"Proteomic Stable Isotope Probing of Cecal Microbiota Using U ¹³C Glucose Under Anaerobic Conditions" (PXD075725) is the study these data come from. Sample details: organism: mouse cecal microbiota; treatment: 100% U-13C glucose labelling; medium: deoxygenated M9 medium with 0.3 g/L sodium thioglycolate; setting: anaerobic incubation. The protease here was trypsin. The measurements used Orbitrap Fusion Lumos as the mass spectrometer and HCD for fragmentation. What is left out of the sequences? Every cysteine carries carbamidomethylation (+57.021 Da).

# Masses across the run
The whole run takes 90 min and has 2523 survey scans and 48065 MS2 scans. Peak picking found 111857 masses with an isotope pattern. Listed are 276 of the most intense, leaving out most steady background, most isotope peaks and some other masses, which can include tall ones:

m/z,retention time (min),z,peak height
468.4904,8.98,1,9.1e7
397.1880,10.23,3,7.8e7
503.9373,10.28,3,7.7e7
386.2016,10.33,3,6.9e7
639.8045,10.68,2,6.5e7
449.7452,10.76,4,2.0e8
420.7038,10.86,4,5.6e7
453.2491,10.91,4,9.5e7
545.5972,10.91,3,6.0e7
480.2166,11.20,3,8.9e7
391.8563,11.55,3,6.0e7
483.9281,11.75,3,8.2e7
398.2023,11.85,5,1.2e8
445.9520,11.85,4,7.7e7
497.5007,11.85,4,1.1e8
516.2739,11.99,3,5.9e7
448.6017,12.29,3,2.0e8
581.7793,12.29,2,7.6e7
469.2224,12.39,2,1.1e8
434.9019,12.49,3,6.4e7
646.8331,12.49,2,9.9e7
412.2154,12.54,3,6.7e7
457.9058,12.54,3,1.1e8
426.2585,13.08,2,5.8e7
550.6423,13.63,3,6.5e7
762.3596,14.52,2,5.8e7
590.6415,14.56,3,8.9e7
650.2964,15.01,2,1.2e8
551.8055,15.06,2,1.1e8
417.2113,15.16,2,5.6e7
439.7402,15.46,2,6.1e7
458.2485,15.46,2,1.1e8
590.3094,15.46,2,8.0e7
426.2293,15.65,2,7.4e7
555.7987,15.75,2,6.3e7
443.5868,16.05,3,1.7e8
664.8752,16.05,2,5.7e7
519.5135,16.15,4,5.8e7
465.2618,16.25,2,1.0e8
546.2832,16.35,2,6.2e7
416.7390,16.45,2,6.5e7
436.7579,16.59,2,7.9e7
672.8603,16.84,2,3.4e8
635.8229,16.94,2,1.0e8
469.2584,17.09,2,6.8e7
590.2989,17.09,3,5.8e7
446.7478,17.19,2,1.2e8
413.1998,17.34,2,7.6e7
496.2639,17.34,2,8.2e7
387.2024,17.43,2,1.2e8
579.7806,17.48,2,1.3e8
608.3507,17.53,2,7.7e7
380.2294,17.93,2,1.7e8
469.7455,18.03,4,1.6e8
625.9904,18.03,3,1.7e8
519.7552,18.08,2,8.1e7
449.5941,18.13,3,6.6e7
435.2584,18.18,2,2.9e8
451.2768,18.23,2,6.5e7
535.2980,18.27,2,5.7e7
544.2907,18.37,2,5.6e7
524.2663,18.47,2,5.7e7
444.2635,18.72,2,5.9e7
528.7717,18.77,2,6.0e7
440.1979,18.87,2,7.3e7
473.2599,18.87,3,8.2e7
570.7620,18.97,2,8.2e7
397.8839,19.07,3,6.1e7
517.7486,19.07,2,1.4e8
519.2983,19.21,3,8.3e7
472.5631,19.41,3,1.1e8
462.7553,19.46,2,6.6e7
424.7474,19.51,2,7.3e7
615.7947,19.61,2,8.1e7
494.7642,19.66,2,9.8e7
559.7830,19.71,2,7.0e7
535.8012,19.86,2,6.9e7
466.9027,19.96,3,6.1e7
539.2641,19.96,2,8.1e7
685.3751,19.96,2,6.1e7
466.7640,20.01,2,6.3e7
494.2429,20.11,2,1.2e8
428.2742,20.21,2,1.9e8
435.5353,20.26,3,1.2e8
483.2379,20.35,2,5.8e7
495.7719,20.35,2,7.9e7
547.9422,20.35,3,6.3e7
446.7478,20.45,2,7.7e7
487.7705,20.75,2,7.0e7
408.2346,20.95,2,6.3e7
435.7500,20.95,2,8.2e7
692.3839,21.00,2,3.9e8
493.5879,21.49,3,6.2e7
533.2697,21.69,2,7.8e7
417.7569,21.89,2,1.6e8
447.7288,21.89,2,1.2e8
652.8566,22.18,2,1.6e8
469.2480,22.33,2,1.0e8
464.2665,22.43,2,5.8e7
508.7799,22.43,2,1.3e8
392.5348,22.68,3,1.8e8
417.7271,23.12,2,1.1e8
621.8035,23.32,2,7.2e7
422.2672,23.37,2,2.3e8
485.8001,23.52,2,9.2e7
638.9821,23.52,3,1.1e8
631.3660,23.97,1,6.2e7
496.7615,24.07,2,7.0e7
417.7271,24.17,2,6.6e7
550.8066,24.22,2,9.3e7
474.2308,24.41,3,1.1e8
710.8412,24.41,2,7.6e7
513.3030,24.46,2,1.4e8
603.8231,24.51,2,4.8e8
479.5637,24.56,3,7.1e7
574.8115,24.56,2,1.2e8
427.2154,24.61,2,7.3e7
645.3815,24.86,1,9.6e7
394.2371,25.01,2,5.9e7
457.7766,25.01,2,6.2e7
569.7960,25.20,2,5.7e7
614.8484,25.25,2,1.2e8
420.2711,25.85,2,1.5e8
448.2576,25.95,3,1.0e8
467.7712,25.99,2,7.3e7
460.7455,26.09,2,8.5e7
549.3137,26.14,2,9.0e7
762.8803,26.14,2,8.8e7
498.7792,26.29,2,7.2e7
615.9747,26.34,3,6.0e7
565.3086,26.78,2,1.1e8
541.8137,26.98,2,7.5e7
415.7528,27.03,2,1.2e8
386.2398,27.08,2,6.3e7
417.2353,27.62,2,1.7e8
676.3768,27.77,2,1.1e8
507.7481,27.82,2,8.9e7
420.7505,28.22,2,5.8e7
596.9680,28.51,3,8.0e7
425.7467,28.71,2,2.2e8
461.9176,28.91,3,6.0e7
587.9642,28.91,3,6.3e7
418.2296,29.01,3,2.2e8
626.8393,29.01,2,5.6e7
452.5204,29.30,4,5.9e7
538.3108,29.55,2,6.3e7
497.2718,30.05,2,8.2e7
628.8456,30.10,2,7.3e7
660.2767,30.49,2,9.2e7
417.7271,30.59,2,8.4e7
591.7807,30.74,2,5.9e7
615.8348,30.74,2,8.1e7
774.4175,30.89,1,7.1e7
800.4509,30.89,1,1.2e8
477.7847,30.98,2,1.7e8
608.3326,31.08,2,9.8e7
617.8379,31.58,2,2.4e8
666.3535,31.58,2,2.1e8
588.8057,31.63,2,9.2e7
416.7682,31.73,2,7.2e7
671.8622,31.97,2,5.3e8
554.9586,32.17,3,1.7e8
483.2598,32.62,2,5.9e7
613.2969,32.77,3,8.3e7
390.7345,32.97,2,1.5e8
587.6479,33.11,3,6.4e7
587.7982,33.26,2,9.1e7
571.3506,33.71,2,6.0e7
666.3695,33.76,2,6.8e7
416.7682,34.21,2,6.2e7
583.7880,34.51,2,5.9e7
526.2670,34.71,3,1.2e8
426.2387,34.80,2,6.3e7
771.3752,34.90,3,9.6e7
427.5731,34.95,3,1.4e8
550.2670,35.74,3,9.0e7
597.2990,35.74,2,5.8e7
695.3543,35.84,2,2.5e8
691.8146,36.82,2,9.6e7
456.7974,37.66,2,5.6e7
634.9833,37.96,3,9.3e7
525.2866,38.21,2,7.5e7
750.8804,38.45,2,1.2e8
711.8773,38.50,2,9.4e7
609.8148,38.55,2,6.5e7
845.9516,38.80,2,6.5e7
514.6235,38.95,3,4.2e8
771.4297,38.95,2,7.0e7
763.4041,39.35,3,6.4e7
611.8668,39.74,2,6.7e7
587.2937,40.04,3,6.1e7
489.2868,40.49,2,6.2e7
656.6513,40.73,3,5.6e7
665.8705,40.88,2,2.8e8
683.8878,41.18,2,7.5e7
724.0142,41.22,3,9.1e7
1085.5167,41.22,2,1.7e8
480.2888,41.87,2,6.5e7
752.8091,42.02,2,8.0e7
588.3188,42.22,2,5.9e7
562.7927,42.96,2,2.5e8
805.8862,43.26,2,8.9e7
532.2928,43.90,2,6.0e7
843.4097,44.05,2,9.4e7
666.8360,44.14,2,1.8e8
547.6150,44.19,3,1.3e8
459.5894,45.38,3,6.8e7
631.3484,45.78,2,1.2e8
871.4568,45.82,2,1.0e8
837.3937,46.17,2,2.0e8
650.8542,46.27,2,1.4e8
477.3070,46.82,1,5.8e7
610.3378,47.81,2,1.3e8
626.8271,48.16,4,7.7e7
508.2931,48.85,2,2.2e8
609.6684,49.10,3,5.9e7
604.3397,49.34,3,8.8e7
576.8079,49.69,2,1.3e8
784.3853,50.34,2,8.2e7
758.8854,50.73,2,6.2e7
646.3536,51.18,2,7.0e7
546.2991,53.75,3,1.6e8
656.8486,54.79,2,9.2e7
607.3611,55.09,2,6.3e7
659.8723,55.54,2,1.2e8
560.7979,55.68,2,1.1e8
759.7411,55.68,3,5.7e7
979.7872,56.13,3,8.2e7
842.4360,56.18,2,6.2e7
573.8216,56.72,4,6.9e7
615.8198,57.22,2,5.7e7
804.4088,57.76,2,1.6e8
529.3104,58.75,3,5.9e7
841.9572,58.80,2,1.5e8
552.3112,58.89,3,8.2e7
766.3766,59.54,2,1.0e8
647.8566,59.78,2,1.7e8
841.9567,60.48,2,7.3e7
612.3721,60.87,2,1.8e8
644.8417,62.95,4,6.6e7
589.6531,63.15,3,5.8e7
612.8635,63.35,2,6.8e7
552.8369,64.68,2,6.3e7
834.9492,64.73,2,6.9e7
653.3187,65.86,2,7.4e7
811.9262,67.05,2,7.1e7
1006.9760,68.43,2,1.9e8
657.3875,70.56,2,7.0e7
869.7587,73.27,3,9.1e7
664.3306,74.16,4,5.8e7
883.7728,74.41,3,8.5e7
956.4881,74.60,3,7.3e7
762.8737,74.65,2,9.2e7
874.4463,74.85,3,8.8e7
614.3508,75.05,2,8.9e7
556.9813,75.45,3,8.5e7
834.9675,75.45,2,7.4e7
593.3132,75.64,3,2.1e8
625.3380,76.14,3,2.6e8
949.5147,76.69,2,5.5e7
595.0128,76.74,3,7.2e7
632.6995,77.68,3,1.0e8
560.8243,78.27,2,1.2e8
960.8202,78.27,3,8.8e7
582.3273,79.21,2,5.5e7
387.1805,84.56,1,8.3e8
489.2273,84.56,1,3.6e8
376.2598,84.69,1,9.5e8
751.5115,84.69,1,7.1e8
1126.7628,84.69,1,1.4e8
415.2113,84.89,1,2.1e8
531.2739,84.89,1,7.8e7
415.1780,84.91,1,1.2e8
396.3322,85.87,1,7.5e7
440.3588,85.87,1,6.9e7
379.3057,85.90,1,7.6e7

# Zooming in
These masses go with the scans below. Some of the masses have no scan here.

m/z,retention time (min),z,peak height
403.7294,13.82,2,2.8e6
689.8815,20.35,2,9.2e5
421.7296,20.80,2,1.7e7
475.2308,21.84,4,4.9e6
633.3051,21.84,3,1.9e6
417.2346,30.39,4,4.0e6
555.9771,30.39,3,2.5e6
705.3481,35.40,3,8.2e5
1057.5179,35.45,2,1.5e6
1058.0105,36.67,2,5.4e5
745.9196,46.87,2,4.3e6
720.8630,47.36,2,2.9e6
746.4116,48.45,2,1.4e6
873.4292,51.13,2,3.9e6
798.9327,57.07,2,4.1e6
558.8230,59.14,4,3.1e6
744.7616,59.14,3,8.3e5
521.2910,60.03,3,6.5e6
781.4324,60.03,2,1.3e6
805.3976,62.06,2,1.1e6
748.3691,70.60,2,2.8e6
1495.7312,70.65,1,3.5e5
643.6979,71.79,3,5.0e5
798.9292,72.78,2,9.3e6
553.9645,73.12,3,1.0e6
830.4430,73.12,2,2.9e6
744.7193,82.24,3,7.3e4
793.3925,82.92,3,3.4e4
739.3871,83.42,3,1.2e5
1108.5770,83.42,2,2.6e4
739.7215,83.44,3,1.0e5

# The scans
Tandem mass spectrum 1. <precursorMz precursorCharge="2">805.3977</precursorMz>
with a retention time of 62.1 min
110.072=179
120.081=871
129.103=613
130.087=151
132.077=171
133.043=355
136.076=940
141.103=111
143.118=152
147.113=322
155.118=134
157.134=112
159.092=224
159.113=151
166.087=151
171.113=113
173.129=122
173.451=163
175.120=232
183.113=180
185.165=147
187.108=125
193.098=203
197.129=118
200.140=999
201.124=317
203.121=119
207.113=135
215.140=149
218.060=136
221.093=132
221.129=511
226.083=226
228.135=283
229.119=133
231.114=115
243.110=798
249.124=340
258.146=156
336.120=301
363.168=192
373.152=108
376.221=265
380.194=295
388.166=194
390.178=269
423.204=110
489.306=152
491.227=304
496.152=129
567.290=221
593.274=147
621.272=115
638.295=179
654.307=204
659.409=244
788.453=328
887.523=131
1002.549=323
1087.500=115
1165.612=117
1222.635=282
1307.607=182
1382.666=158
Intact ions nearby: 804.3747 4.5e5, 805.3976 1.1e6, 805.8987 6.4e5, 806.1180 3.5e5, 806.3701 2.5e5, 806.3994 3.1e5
Fragment matches:
y_1 +K	147.113
y_4 +SAA	376.221
y_5 +I	489.306
y_7 +GI	659.409
y_8 +E	788.453
y_9 +V	887.523
y_10 +D	1002.549
y_11 +Y	1165.612
y_12 +G	1222.635
y_13 +C	1382.666
b_2 +NL	228.135
b_3 +C	388.166
y_1-H2O	129.103
y_1-NH3	130.087
y_2-NH3	201.124
a_2	200.140
GYD internal	336.120
CGYD internal	496.152
Imm-C(cam)	133.043
Imm-Y	136.076
Likeliest peptide: NLCGYDVEGIISAAK, 99%

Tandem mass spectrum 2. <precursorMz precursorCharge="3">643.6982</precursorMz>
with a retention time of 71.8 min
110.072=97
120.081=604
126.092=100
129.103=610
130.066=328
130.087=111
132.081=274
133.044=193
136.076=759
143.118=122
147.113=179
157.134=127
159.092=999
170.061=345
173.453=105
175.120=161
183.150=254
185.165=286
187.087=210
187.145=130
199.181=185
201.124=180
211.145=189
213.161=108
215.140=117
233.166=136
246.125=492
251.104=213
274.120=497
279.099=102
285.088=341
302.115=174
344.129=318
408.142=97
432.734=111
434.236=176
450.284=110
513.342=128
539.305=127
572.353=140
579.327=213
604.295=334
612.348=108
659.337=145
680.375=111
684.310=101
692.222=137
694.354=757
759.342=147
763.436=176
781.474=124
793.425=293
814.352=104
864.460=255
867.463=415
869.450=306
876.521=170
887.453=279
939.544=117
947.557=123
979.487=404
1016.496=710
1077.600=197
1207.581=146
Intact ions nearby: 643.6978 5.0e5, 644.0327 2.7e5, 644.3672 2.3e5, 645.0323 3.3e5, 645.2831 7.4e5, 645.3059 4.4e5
Fragment matches:
y_1 +K	147.113
y_5	513.342
y_7 +SY	763.436
y_8 +L	876.521
y_9 +A	947.557
b_5	612.348
b_7 +EQ	869.450
y_1-H2O	129.103
y_1-NH3	130.087
Imm-Y	136.076
Likeliest peptide: RLNDLEQLALSYPGVIK, 45% or RLNDLEQLALSYPGVLK, 45%
Leucine and isoleucine cannot be told apart here.

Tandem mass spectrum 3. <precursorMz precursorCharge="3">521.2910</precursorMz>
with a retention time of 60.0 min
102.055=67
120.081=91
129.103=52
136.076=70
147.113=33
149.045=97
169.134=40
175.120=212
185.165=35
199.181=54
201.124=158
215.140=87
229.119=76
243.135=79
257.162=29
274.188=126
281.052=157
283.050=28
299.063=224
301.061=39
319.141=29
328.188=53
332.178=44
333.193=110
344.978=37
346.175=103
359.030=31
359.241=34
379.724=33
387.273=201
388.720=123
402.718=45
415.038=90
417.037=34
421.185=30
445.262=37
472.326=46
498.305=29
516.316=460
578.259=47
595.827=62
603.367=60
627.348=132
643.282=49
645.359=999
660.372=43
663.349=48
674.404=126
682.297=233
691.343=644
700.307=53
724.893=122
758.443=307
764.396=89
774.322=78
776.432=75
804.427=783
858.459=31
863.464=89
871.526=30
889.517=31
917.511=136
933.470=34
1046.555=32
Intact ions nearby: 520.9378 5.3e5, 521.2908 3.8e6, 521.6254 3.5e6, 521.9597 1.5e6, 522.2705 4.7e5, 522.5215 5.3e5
Fragment matches:
y_1 +R	175.120
y_2 +V	274.188
y_3 +L	387.273
y_4 +E	516.316
y_5 +E	645.359
y_6 +I	758.443
y_6++	379.724
y_7 +I	871.526
y_10++ +RYE	660.372
y_11++ +E	724.893
b_2 +IE	243.135
b_5 +RYE	691.343
b_5++	346.175
b_6 +I	804.427
b_6++	402.718
b_7 +I	917.511
b_8 +E	1046.555
y_2-NH3	257.162
y_4-H2O	498.305
y_5-H2O	627.348
a_2	215.140
a_5	663.349
a_6	776.432
a_7	889.517
ERYE internal	578.259
Imm-E	102.055
Imm-Y	136.076
Likeliest peptide: IERYEIIEELVR, 99%
Probably co-isolated: GRGEENMLAMLAIR (3+), giving y_3 359.241, y_4 472.326, y_5 603.367, b_6 643.282, y_6 674.404, b_7 774.322

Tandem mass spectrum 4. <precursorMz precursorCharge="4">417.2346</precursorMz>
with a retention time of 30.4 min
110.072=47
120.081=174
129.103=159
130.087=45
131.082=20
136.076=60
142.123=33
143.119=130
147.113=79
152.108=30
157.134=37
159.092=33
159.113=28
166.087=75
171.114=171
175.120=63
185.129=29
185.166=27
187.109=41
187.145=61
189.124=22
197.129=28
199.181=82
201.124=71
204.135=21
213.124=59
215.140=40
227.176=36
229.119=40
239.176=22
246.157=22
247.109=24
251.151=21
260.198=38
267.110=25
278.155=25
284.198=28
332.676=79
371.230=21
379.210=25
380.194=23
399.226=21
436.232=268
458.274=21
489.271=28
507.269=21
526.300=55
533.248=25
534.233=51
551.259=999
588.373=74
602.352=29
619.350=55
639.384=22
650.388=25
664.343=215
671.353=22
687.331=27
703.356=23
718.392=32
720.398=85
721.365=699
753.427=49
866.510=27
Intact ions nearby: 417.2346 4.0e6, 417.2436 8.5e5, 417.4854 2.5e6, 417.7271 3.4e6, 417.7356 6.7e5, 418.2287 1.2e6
Fragment matches:
y_1 +K	147.113
y_2 +I	260.198
y_4 +HE	526.300
y_5 +I	639.384
y_6 +N	753.427
y_7 +I	866.510
b_2 +LT	215.140
y_1-H2O	129.103
y_1-NH3	130.087
y_3-H2O	371.230
y_8-NH3++	489.271
b_2-H2O	197.129
a_2	187.145
Imm-H	110.072
Likeliest peptide: LTDKDVQINIHEIK, 90%

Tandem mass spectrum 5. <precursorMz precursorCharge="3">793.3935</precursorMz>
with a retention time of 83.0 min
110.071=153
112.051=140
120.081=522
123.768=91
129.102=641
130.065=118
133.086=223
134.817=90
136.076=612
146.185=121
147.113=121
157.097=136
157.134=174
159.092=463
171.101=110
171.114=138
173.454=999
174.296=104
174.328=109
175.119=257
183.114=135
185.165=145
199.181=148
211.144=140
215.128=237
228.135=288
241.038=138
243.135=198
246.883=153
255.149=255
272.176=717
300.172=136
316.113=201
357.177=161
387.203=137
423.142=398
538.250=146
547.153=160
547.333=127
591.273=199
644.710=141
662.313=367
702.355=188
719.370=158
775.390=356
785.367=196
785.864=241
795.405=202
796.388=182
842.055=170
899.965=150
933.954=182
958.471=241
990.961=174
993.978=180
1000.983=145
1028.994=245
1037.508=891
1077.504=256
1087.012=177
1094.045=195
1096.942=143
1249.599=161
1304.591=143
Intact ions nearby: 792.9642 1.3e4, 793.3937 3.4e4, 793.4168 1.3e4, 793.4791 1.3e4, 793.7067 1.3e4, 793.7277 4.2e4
Fragment matches:
y_1 +R	175.119
y_5	591.273
y_6 +A	662.313
y_7 +L	775.390
y_10 +GNM	1077.504
y_12 +TA	1249.599
b_2 +GV	157.097
b_3 +A	228.135
b_4 +E	357.177
a_2	129.102
AED internal	316.113
Imm-F	120.081
Likeliest peptide: GVAEDIAGVFVATAGNMLAEEASR, 90%

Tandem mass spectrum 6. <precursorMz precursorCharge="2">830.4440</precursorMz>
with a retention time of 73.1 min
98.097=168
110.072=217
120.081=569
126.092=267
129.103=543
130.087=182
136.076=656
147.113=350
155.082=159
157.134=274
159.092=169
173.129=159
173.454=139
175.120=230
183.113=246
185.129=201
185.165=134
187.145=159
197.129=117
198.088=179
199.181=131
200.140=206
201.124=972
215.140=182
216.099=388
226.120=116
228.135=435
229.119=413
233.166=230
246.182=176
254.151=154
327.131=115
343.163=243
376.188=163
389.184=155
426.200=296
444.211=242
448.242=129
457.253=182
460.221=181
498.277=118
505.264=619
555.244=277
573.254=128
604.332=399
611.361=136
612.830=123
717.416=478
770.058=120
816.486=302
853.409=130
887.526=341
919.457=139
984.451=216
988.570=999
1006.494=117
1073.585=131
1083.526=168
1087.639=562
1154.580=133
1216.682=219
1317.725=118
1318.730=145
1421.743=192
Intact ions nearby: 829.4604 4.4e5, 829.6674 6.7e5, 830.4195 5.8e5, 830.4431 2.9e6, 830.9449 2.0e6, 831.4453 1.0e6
Fragment matches:
y_1 +K	147.113
y_2 +V	246.182
y_4 +SD	448.242
y_5 +G	505.264
y_6 +V	604.332
y_7 +L	717.416
y_8 +V	816.486
y_9 +A	887.526
y_10 +T	988.570
y_11 +V	1087.639
y_12 +E	1216.682
y_13 +T	1317.725
b_2 +DL	229.119
b_3 +N	343.163
b_4 +T	444.211
b_5 +E	573.254
y_1-H2O	129.103
y_1-NH3	130.087
b_4-H2O	426.200
b_5-H2O	555.244
a_2	201.124
NT-H2O internal	198.088
LN-CO internal	200.140
NT internal	216.099
LN internal	228.135
y_13 M+1	1318.730
Likeliest peptide: DLNTEVTAVLVGSDVK, 99%

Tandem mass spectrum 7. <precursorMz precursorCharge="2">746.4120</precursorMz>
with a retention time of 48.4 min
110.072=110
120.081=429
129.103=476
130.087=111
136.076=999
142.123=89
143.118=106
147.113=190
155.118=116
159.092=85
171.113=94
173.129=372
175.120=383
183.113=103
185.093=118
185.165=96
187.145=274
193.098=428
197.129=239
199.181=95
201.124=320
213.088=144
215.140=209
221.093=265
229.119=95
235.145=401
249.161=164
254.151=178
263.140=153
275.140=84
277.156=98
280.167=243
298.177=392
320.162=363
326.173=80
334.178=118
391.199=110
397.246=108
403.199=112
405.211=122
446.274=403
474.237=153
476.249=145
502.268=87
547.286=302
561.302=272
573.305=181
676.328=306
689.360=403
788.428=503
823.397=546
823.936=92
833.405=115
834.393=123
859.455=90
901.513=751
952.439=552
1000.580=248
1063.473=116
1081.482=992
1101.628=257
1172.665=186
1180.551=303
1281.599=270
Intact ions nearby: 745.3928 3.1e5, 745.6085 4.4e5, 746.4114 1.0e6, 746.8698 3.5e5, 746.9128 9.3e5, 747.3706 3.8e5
Fragment matches:
y_1 +R	175.120
y_4 +GTL	446.274
y_5 +N(deam)	561.302
y_6 +Q	689.360
y_7 +V	788.428
y_8 +L	901.513
y_9 +V	1000.580
y_10 +T	1101.628
y_11 +A	1172.665
b_2 +GY	221.093
b_3 +V	320.162
b_4 +A	391.199
b_5-H2O	474.237
b_6-H2O	573.305
a_2	193.098
YVA internal	334.178
Imm-Y	136.076
Likeliest peptide: GYVATVLVQN(deam)GTLR, 99%

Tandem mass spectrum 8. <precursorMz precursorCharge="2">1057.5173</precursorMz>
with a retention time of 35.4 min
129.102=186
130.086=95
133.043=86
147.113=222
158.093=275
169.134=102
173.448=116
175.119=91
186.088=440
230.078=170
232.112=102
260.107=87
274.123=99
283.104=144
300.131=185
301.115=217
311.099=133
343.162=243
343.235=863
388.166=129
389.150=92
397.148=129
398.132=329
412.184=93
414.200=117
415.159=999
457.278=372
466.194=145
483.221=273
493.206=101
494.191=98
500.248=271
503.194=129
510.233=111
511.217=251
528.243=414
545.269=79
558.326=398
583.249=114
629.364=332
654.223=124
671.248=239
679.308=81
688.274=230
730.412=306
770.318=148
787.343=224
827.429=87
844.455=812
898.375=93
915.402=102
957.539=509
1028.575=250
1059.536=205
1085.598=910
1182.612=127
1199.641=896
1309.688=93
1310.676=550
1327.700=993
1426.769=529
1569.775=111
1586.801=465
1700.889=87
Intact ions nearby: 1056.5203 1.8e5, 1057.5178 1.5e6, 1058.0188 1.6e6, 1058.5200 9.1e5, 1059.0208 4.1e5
Fragment matches:
y_1 +K	147.113
y_3 +PV	343.235
y_4 +N	457.278
y_5 +T	558.326
y_6 +A	629.364
y_7 +T	730.412
y_8 +N	844.455
y_9 +I	957.539
y_10 +A	1028.575
y_11 +G	1085.598
y_12 +N	1199.641
y_13 +Q	1327.700
y_14 +V	1426.769
y_15 +C	1586.801
b_2 +NA	186.088
b_3 +N	300.131
b_4 +D	415.159
b_5 +L	528.243
b_6 +C	688.274
b_7 +V	787.343
b_8 +Q	915.402
y_1-H2O	129.102
y_1-NH3	130.086
y_8-NH3	827.429
y_12-NH3	1182.612
y_13-H2O	1309.688
y_13-NH3	1310.676
y_15-NH3	1569.775
b_3-NH3	283.104
b_4-H2O	397.148
b_4-NH3	398.132
b_5-H2O	510.233
b_5-NH3	511.217
b_6-NH3	671.248
b_7-NH3	770.318
b_8-NH3	898.375
a_2	158.093
a_5	500.248
ND internal	230.078
CV-CO internal	232.112
CV internal	260.107
LC internal	274.123
AND internal	301.115
NDL internal	343.162
CVQ internal	388.166
DLC internal	389.150
ANDL internal	414.200
NDLC internal	503.194
Imm-C(cam)	133.043
Likeliest peptide: NANDLCVQNGAINTATNPVK, 99%

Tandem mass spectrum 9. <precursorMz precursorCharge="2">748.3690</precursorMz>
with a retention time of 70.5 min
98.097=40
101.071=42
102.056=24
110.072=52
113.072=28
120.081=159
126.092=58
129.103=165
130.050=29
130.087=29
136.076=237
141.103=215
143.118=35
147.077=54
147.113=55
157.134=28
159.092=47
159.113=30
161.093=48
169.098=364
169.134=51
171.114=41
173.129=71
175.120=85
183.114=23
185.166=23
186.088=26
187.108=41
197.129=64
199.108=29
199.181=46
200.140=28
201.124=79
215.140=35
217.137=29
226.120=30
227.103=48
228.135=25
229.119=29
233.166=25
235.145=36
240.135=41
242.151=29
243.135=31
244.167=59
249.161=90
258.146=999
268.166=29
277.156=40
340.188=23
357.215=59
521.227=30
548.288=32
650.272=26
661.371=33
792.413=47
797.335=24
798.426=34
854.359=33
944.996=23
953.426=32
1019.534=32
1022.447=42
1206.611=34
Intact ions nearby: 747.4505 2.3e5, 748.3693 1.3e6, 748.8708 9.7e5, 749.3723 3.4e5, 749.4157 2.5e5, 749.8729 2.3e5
Fragment matches:
y_2 +AA	161.093
y_3 +P	258.146
y_4 +V	357.215
b_2 +YI	277.156
b_4 +ED	521.227
b_5 +E	650.272
b_6 +F	797.335
b_7 +G	854.359
b_8 +V	953.426
y_3-H2O	240.135
b_9-H2O	1022.447
a_2	249.161
PA-CO internal	141.103
VS-CO internal	159.113
PA internal	169.098
VP-CO internal	169.134
VS internal	187.108
VP internal	197.129
IE-CO internal	215.140
IE internal	243.135
VPA internal	268.166
Imm-E	102.056
Imm-F	120.081
Imm-Y	136.076
Likeliest peptide: YIEDEFGVSVVPAA, 99%

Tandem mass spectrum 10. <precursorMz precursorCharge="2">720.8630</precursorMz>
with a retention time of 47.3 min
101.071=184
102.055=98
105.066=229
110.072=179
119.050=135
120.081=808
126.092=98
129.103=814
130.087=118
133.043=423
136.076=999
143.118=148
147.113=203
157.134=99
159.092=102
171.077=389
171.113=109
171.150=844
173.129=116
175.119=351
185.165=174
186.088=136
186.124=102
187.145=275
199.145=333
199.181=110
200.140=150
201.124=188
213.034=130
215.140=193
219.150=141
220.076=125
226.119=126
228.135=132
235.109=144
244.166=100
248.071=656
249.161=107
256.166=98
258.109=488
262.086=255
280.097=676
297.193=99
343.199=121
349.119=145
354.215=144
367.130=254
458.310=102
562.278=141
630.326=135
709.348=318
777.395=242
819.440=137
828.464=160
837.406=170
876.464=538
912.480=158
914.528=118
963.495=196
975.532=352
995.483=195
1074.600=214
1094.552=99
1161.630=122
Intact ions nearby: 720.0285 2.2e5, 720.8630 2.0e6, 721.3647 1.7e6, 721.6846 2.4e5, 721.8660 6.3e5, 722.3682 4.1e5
Fragment matches:
y_2 +CT	280.097
y_3 +S	367.130
b_2 +VV	199.145
b_3 +G	256.166
b_8	828.464
b_9 +F	975.532
b_10 +V	1074.600
b_11 +S	1161.630
y_1-H2O	102.055
y_2-H2O	262.086
y_3-H2O	349.119
a_2	171.150
GPA internal	226.119
PAK internal	297.193
GPAK internal	354.215
Imm-F	120.081
Imm-C(cam)	133.043
Likeliest peptide: VVGPAKFEFVSCT, 99%

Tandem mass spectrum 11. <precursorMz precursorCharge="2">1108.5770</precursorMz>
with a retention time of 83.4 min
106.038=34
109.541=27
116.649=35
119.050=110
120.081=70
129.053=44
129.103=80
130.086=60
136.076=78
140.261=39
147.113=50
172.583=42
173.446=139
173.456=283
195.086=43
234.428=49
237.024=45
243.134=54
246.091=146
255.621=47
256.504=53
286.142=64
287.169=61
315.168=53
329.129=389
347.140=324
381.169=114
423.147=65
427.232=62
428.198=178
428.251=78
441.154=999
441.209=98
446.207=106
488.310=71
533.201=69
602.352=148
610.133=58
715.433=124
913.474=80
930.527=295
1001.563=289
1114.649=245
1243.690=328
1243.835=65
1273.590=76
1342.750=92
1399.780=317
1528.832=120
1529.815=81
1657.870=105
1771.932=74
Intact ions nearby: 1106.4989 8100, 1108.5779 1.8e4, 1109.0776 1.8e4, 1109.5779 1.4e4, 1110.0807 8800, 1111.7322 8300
Fragment matches:
y_1 +K	147.113
y_4 +DLL	488.310
y_5 +N	602.352
y_6 +I	715.433
y_8 +SQ	930.527
y_9 +A	1001.563
y_10 +L	1114.649
y_11 +E	1243.690
y_12 +V	1342.750
y_13 +G	1399.780
y_14 +E	1528.832
y_15 +E	1657.870
b_2 +MN	246.091
b_3 +T	347.140
b_4 +V	446.207
y_1-H2O	129.103
y_1-NH3	130.086
b_3-H2O	329.129
b_4-H2O	428.198
LE internal	243.134
EGV internal	286.142
NTV internal	315.168
NTVL internal	428.251
Likeliest peptide: MNTVLEEGVELASQINDLLK, 99%

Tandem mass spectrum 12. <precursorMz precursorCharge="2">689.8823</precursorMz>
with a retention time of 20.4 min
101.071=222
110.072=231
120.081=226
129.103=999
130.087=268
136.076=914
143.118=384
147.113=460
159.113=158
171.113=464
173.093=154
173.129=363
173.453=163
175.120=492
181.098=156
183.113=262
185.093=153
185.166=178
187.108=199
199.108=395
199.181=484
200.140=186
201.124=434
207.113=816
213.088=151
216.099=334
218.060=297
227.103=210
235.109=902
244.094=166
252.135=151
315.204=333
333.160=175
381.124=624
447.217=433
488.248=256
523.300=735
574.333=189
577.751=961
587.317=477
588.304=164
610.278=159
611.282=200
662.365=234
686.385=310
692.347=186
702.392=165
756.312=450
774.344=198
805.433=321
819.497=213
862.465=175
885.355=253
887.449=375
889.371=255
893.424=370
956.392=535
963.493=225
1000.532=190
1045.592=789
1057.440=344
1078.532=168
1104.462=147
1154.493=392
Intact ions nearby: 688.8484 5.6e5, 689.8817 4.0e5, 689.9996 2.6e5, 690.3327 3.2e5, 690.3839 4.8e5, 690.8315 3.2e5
Fragment matches: no assignments
Likeliest peptide: no peptide assigned

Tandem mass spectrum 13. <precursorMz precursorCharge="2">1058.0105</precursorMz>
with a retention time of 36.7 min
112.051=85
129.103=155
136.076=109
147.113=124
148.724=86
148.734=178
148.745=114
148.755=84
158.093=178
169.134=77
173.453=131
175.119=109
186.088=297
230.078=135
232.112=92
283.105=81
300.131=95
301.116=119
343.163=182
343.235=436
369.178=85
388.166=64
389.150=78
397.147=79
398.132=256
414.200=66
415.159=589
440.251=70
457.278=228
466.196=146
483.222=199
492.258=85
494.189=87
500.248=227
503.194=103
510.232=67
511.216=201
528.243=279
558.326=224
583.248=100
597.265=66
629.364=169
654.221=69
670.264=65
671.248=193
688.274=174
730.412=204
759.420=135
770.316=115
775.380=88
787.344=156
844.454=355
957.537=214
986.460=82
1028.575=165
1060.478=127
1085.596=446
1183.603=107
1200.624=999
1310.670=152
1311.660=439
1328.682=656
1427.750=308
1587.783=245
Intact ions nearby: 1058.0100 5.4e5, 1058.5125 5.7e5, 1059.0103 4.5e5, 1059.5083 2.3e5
Compared with scan 8, this peptide measures about 0.99 Da heavier. The peaks in common include that scan's y_4, y_5, y_6, y_7, y_8, y_9, y_10 and y_11. Moved by the same mass: that scan's y_12 to 1200.624, y_13 to 1328.682, y_14 to 1427.750, y_15 to 1587.783.
Fragment matches:
y_1 +K	147.113
y_3 +PV	343.235
y_4 +N	457.278
y_5 +T	558.326
y_6 +A	629.364
y_7 +T	730.412
y_8 +N	844.454
y_9 +I	957.537
y_10 +A	1028.575
y_11 +G	1085.596
y_12 +N(deam)	1200.624
y_13 +Q	1328.682
y_14 +V	1427.750
y_15 +C	1587.783
b_2 +NA	186.088
b_3 +N	300.131
b_4 +D	415.159
b_5 +L	528.243
b_6 +C	688.274
b_7 +V	787.344
y_1-H2O	129.103
y_4-NH3	440.251
y_12-NH3	1183.603
y_13-H2O	1310.670
y_13-NH3	1311.660
b_3-NH3	283.105
b_4-H2O	397.147
b_4-NH3	398.132
b_5-H2O	510.232
b_5-NH3	511.216
b_6-H2O	670.264
b_6-NH3	671.248
b_7-NH3	770.316
a_2	158.093
a_5	500.248
ND internal	230.078
AND internal	301.116
NDL internal	343.163
CVQ internal	388.166
DLC internal	389.150
ANDL internal	414.200
NDLC internal	503.194
Likeliest peptide: NANDLCVQN(deam)GAINTATNPVK, 99%

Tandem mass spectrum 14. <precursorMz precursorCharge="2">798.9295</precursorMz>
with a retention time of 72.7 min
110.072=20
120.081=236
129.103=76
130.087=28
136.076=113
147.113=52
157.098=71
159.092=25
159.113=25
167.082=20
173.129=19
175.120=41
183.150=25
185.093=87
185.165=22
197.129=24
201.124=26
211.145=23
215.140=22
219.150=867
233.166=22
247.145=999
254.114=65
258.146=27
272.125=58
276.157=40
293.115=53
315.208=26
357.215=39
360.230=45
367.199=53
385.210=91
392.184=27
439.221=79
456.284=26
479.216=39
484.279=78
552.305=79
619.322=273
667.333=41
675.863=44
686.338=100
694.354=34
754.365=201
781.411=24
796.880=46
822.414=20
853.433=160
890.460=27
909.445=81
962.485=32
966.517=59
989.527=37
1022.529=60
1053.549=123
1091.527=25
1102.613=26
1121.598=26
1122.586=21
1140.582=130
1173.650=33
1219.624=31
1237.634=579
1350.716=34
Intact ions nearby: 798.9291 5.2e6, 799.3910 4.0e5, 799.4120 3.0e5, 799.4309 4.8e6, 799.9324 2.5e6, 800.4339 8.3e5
Fragment matches: no assignments
Likeliest peptide: unidentified

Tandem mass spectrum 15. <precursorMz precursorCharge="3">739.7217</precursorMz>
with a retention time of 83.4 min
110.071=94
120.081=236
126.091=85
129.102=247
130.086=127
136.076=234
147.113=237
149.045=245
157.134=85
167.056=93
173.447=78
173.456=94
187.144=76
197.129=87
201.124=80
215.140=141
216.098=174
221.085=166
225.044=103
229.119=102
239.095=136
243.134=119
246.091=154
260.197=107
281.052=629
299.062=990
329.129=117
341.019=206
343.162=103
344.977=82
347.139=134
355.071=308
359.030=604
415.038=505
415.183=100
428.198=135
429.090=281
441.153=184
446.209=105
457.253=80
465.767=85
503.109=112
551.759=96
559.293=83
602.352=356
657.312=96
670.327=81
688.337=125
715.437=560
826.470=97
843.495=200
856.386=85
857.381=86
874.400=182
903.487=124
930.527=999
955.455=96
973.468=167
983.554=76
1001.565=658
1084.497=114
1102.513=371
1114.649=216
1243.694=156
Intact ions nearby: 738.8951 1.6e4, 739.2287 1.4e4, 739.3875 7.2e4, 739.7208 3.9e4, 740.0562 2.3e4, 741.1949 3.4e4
Fragment matches:
y_1 +K	147.113
y_2 +L	260.197
y_3++ +L	187.144
y_5 +ND	602.352
y_6 +I	715.437
y_7 +Q	843.495
y_8 +S	930.527
y_8++	465.767
y_9 +A	1001.565
y_10 +L	1114.649
y_11 +E	1243.694
b_2 +MN	246.091
b_3 +T	347.139
b_4 +V	446.209
b_5 +L	559.293
b_6 +E	688.337
b_8 +EG	874.400
b_9 +V	973.468
b_10 +E	1102.513
y_1-H2O	129.102
y_1-NH3	130.086
y_7-NH3	826.470
y_8-NH3++	457.253
y_9-H2O	983.554
b_3-H2O	329.129
b_4-H2O	428.198
b_6-H2O	670.327
b_8-H2O	856.386
b_8-NH3	857.381
b_9-H2O	955.455
b_10-H2O	1084.497
TV internal	201.124
LE-CO internal	215.140
NT internal	216.098
VE internal	229.119
LE internal	243.134
IND internal	343.162
EEGV internal	415.183
Likeliest peptide: MNTVLEEGVELASQINDLLK isolated at M+1, 99%

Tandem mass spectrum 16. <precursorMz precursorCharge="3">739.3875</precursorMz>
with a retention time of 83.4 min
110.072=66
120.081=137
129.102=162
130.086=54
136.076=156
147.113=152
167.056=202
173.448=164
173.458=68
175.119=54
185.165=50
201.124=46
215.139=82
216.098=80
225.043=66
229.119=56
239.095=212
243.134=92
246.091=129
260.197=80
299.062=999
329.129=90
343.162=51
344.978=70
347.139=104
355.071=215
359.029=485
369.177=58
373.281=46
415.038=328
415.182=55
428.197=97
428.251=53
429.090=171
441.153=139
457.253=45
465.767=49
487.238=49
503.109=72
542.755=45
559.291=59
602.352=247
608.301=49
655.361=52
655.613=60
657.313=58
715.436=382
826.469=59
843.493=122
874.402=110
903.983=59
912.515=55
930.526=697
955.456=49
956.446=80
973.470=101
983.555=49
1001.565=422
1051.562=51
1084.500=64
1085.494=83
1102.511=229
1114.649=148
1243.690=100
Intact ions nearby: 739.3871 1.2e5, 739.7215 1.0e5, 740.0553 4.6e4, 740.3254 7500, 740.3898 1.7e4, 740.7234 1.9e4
Same neutral mass as scan 11, in a different charge state and at about the same time. Shared peaks include scan 11's b_3, y_1, y_5, y_6, y_8, y_9, y_10 and y_11.
Fragment matches:
y_1 +K	147.113
y_2 +L	260.197
y_3 +L	373.281
y_5 +ND	602.352
y_6 +I	715.436
y_7 +Q	843.493
y_8 +S	930.526
y_8++	465.767
y_9 +A	1001.565
y_10 +L	1114.649
y_11 +E	1243.690
b_2 +MN	246.091
b_3 +T	347.139
b_5 +VL	559.291
b_8 +EEG	874.402
b_9 +V	973.470
b_10 +E	1102.511
y_1-H2O	129.102
y_1-NH3	130.086
y_7-NH3	826.469
y_8-H2O	912.515
y_8-NH3++	457.253
y_9-H2O	983.555
b_3-H2O	329.129
b_4-H2O	428.197
b_9-H2O	955.456
b_9-NH3	956.446
b_10-H2O	1084.500
b_10-NH3	1085.494
TV internal	201.124
LE-CO internal	215.139
NT internal	216.098
VE internal	229.119
LE internal	243.134
IND internal	343.162
EEGV internal	415.182
NTVL internal	428.251
Likeliest peptide: MNTVLEEGVELASQINDLLK, 99%

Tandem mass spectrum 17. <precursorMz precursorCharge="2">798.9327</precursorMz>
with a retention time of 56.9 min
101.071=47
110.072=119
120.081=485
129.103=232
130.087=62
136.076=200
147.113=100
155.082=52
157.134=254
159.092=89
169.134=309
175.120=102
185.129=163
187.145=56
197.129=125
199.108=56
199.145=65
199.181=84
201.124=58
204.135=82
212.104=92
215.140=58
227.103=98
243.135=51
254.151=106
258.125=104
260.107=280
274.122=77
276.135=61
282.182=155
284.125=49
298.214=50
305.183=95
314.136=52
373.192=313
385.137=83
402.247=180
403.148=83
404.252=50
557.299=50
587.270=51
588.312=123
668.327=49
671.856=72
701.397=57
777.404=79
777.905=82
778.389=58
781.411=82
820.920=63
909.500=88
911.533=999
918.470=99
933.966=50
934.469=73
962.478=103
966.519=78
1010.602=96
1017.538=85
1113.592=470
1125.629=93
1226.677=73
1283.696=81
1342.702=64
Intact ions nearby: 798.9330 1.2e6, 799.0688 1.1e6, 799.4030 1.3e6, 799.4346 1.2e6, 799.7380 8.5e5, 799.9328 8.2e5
Fragment matches:
y_1 +R	175.120
y_4 +GGI	402.247
y_6 +AD	588.312
y_7 +I	701.397
y_9 +PL	911.533
y_10 +V	1010.602
y_11 +N(deam)	1125.629
y_12 +T	1226.677
y_13 +G	1283.696
b_2 +AL	185.129
b_6	587.270
b_7-H2O	668.327
a_2	157.134
LIA internal	298.214
EGTN(deam) internal	403.148
Likeliest peptide: ALEGTN(deam)VPLIADGGIR, 99%

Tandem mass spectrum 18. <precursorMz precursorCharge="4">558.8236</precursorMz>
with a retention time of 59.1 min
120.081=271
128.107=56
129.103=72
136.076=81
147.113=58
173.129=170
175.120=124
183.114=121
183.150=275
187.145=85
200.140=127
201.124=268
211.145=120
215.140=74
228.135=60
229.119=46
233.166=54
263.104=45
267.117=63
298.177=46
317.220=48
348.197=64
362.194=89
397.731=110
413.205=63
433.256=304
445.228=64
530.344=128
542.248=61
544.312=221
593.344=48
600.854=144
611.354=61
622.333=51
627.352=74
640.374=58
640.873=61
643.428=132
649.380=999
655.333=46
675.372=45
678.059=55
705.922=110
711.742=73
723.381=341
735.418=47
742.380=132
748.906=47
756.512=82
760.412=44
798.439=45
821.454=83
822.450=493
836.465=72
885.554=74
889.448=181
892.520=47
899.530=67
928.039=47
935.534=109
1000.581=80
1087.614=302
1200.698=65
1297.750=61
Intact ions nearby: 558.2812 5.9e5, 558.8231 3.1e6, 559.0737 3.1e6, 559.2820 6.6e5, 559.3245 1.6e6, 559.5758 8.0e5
Fragment matches:
y_1 +R	175.120
y_4 +NLK	530.344
y_5 +L	643.428
y_6 +L	756.512
y_7 +E	885.554
y_8 +D	1000.581
y_9 +S	1087.614
y_9++	544.312
y_10 +L	1200.698
y_10++	600.854
y_11 +P	1297.750
y_11++	649.380
y_11+++	433.256
y_12++ +I	705.922
y_16+++	611.354
y_18+++ +TV	678.059
y_19+++ +T	711.742
b_2 +VT	201.124
b_7	723.381
b_7++	362.194
b_8 +V	822.450
b_9 +I	935.534
y_3-NH3++	200.140
y_11-H2O++	640.374
b_2-H2O	183.114
a_2	173.129
IP-CO internal	183.150
IP internal	211.145
LN internal	228.135
PLS internal	298.177
PLSD internal	413.205
PLSDE internal	542.248
PLSDEL internal	655.333
y_11-H2O++ M+1	640.873
Likeliest peptide: VTTVHNAVIPLSDELLNLKR, 99%

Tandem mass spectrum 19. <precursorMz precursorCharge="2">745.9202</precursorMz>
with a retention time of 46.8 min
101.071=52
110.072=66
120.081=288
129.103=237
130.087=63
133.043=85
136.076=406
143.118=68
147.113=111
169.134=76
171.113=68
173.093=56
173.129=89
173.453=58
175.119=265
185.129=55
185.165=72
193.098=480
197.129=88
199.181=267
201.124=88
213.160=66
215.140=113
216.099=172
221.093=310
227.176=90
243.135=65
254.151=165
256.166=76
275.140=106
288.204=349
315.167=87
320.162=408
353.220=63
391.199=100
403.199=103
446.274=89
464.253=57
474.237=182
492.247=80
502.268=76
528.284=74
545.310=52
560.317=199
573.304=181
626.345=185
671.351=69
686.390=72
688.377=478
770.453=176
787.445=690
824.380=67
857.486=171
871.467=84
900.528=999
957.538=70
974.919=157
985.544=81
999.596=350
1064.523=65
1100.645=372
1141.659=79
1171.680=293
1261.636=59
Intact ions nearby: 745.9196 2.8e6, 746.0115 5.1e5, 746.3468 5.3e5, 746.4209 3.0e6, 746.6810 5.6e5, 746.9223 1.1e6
Relative to scan 7, this peptide measures about 0.98 Da lighter. Shared peaks include scan 7's b_2, b_3, b_4, y_1 and y_4. Moved by the same mass: that scan's y_5 to 560.317, y_6 to 688.377, y_7 to 787.445, y_8 to 900.528, y_9 to 999.596.
Fragment matches:
y_1 +R	175.119
y_2 +L	288.204
y_4 +GT	446.274
y_5 +N	560.317
y_6 +Q	688.377
y_7 +V	787.445
y_8 +L	900.528
y_9 +V	999.596
y_10 +T	1100.645
y_11 +A	1171.680
b_2 +GY	221.093
b_3 +V	320.162
b_4 +A	391.199
b_5 +T	492.247
y_6-NH3	671.351
b_5-H2O	474.237
b_6-H2O	573.304
b_7-H2O	686.390
a_2	193.098
a_5	464.253
VA-CO internal	143.118
VA internal	171.113
AT internal	173.093
TV-CO internal	173.129
VL-CO internal	185.165
TL-H2O internal	197.129
TV internal	201.124
VL internal	213.160
TL internal	215.140
Imm-Q	101.071
Imm-Y	136.076
Likeliest peptide: GYVATVLVQNGTLR, 99%

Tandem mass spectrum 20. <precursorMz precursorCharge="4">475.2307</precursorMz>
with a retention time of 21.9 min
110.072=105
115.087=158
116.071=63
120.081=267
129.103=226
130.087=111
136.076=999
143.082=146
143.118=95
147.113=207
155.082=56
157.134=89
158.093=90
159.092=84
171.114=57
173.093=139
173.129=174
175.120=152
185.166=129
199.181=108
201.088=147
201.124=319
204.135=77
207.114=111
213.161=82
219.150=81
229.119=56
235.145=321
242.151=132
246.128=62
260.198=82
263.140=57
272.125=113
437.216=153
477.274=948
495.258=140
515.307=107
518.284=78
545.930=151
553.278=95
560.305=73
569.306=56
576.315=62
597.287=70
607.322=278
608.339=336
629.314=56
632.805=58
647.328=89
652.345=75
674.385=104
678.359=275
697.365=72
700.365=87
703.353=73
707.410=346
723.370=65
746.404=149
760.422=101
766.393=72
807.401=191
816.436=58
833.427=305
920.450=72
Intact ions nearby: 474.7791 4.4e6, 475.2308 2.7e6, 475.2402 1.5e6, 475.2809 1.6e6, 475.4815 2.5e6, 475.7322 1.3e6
Fragment matches:
y_1 +K	147.113
y_2 +G	204.135
y_5 +ENI	560.305
y_6 +H	697.365
y_14+++	545.930
b_2 +YV	263.140
y_1-H2O	129.103
y_1-NH3	130.087
a_2	235.145
Imm-H	110.072
Imm-Y	136.076
Imm-W	159.092
Likeliest peptide: YVCSTHGPIWHENIGK, 90%
Probably co-isolated: AGIVIYNAK (2+), giving b_3 242.151, y_4 495.258, y_5 608.339, y_6 707.410

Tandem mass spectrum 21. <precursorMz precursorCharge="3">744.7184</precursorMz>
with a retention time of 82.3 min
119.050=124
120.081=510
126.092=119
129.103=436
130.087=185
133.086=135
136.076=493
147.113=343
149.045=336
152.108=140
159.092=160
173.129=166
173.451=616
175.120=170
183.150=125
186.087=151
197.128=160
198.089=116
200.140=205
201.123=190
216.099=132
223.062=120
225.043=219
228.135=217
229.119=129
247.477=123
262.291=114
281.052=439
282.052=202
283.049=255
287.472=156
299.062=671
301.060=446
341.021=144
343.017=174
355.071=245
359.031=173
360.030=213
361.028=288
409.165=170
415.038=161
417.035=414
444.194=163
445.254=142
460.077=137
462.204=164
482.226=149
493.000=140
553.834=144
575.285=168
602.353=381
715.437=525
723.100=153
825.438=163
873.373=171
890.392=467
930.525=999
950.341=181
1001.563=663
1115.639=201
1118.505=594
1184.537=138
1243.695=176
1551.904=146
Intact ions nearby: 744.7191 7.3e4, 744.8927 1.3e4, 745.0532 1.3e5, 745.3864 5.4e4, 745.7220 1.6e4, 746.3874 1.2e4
Against scan 16, this peptide measures about 15.99 Da heavier. Recurring here: scan 16's y_1, y_5, y_6, y_8, y_9 and y_11. Moved by the same mass: that scan's b_5 to 575.285, b_8 to 890.392, b_10 to 1118.505.
Fragment matches:
y_1 +K	147.113
y_5	602.353
y_6 +I	715.437
y_8 +SQ	930.525
y_9 +A	1001.563
y_11 +EL	1243.695
b_4	462.204
b_5 +L	575.285
b_8 +EEG	890.392
b_10 +VE	1118.505
y_1-H2O	129.103
y_1-NH3	130.087
b_2-CH4SO	198.089
b_4-H2O	444.194
b_8-NH3	873.373
Likeliest peptide: M(ox)NTVLEEGVELASQINDLLK, 99%

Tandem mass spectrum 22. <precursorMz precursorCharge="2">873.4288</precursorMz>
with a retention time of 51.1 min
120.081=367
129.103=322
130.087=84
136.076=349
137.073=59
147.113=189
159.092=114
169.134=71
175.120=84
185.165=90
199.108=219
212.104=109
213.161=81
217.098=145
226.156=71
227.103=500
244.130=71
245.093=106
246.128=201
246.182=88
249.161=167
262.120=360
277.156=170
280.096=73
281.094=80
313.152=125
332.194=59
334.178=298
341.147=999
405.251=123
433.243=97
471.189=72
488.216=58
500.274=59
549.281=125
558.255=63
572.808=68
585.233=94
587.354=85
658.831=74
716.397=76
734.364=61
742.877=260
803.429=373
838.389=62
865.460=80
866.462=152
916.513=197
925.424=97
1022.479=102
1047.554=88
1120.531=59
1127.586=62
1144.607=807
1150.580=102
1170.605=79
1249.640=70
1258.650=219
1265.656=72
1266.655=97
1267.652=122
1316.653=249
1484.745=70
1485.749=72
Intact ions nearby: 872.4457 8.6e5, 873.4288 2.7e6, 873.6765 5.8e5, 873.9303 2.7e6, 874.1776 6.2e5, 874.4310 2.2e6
Fragment matches:
y_1 +K	147.113
y_2 +V	246.182
y_5 +NNL	587.354
y_6 +E	716.397
y_7 +S	803.429
y_8 +L	916.513
y_9 +M	1047.554
y_10 +P	1144.607
y_10++	572.808
y_11 +N	1258.650
y_13 +PE	1484.745
y_13++	742.877
b_2 +FN	262.120
b_4 +PE	488.216
y_1-H2O	129.103
y_1-NH3	130.087
y_10-NH3	1127.586
y_13-NH3++	734.364
b_2-NH3	245.093
b_4-NH3	471.189
b_5-NH3	585.233
b_8-H2O	925.424
NPE internal	341.147
Imm-F	120.081
y_13 M+1	1485.749
Likeliest peptide: FNPENPMLSENNLVK, 99%

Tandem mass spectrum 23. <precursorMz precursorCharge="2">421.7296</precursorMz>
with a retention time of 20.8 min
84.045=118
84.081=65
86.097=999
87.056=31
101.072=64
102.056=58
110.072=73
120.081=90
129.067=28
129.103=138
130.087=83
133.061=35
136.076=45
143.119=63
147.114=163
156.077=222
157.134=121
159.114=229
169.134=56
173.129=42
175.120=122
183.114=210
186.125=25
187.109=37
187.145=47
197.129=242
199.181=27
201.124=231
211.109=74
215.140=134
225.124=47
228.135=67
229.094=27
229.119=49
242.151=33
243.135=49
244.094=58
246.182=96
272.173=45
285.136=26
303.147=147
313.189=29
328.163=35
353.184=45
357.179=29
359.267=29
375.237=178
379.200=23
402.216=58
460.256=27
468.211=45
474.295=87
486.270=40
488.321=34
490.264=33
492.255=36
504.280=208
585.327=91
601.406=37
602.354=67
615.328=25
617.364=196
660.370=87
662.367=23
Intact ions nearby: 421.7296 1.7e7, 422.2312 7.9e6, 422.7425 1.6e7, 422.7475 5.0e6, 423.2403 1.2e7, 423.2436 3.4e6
Fragment matches:
y_1 +H	156.077
y_2 +F	303.147
y_3 +V	402.216
y_5 +NV	615.328
b_2 +LN	228.135
y_2-H2O	285.136
b_2-NH3	211.109
NVV internal	313.189
NNV internal	328.163
NVVF internal	460.256
Imm-L/I	86.097
Imm-N	87.056
Imm-H	110.072
Imm-F	120.081
Likeliest peptide: LNNVVFH, 30%

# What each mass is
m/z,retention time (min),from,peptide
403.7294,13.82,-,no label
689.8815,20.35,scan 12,no label
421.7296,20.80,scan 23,LNNVVFH (only a guess)
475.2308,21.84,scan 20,YVCSTHGPIWHENIGK
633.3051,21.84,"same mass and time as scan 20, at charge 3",YVCSTHGPIWHENIGK
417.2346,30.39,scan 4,LTDKDVQINIHEIK
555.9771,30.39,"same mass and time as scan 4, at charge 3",LTDKDVQINIHEIK
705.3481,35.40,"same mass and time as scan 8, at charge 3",NANDLCVQNGAINTATNPVK
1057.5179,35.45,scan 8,NANDLCVQNGAINTATNPVK
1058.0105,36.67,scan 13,NANDLCVQN(deam)GAINTATNPVK
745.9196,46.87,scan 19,GYVATVLVQNGTLR
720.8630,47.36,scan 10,VVGPAKFEFVSCT
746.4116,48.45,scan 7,GYVATVLVQN(deam)GTLR
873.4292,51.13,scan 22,FNPENPMLSENNLVK
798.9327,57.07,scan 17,ALEGTN(deam)VPLIADGGIR
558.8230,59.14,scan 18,VTTVHNAVIPLSDELLNLKR
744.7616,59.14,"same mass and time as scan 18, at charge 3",VTTVHNAVIPLSDELLNLKR
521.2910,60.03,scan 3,IERYEIIEELVR
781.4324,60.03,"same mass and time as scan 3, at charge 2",IERYEIIEELVR
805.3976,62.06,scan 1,NLCGYDVEGIISAAK
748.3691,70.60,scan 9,YIEDEFGVSVVPAA
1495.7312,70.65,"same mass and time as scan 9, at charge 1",YIEDEFGVSVVPAA
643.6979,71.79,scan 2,RLNDLEQLALSYPGVIK (I or L uncertain)
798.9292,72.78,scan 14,no label
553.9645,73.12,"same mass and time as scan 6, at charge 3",DLNTEVTAVLVGSDVK
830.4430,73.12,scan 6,DLNTEVTAVLVGSDVK
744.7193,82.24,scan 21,M(ox)NTVLEEGVELASQINDLLK
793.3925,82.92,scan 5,GVAEDIAGVFVATAGNMLAEEASR
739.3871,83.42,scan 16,MNTVLEEGVELASQINDLLK
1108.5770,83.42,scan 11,MNTVLEEGVELASQINDLLK
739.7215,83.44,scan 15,MNTVLEEGVELASQINDLLK isolated at M+1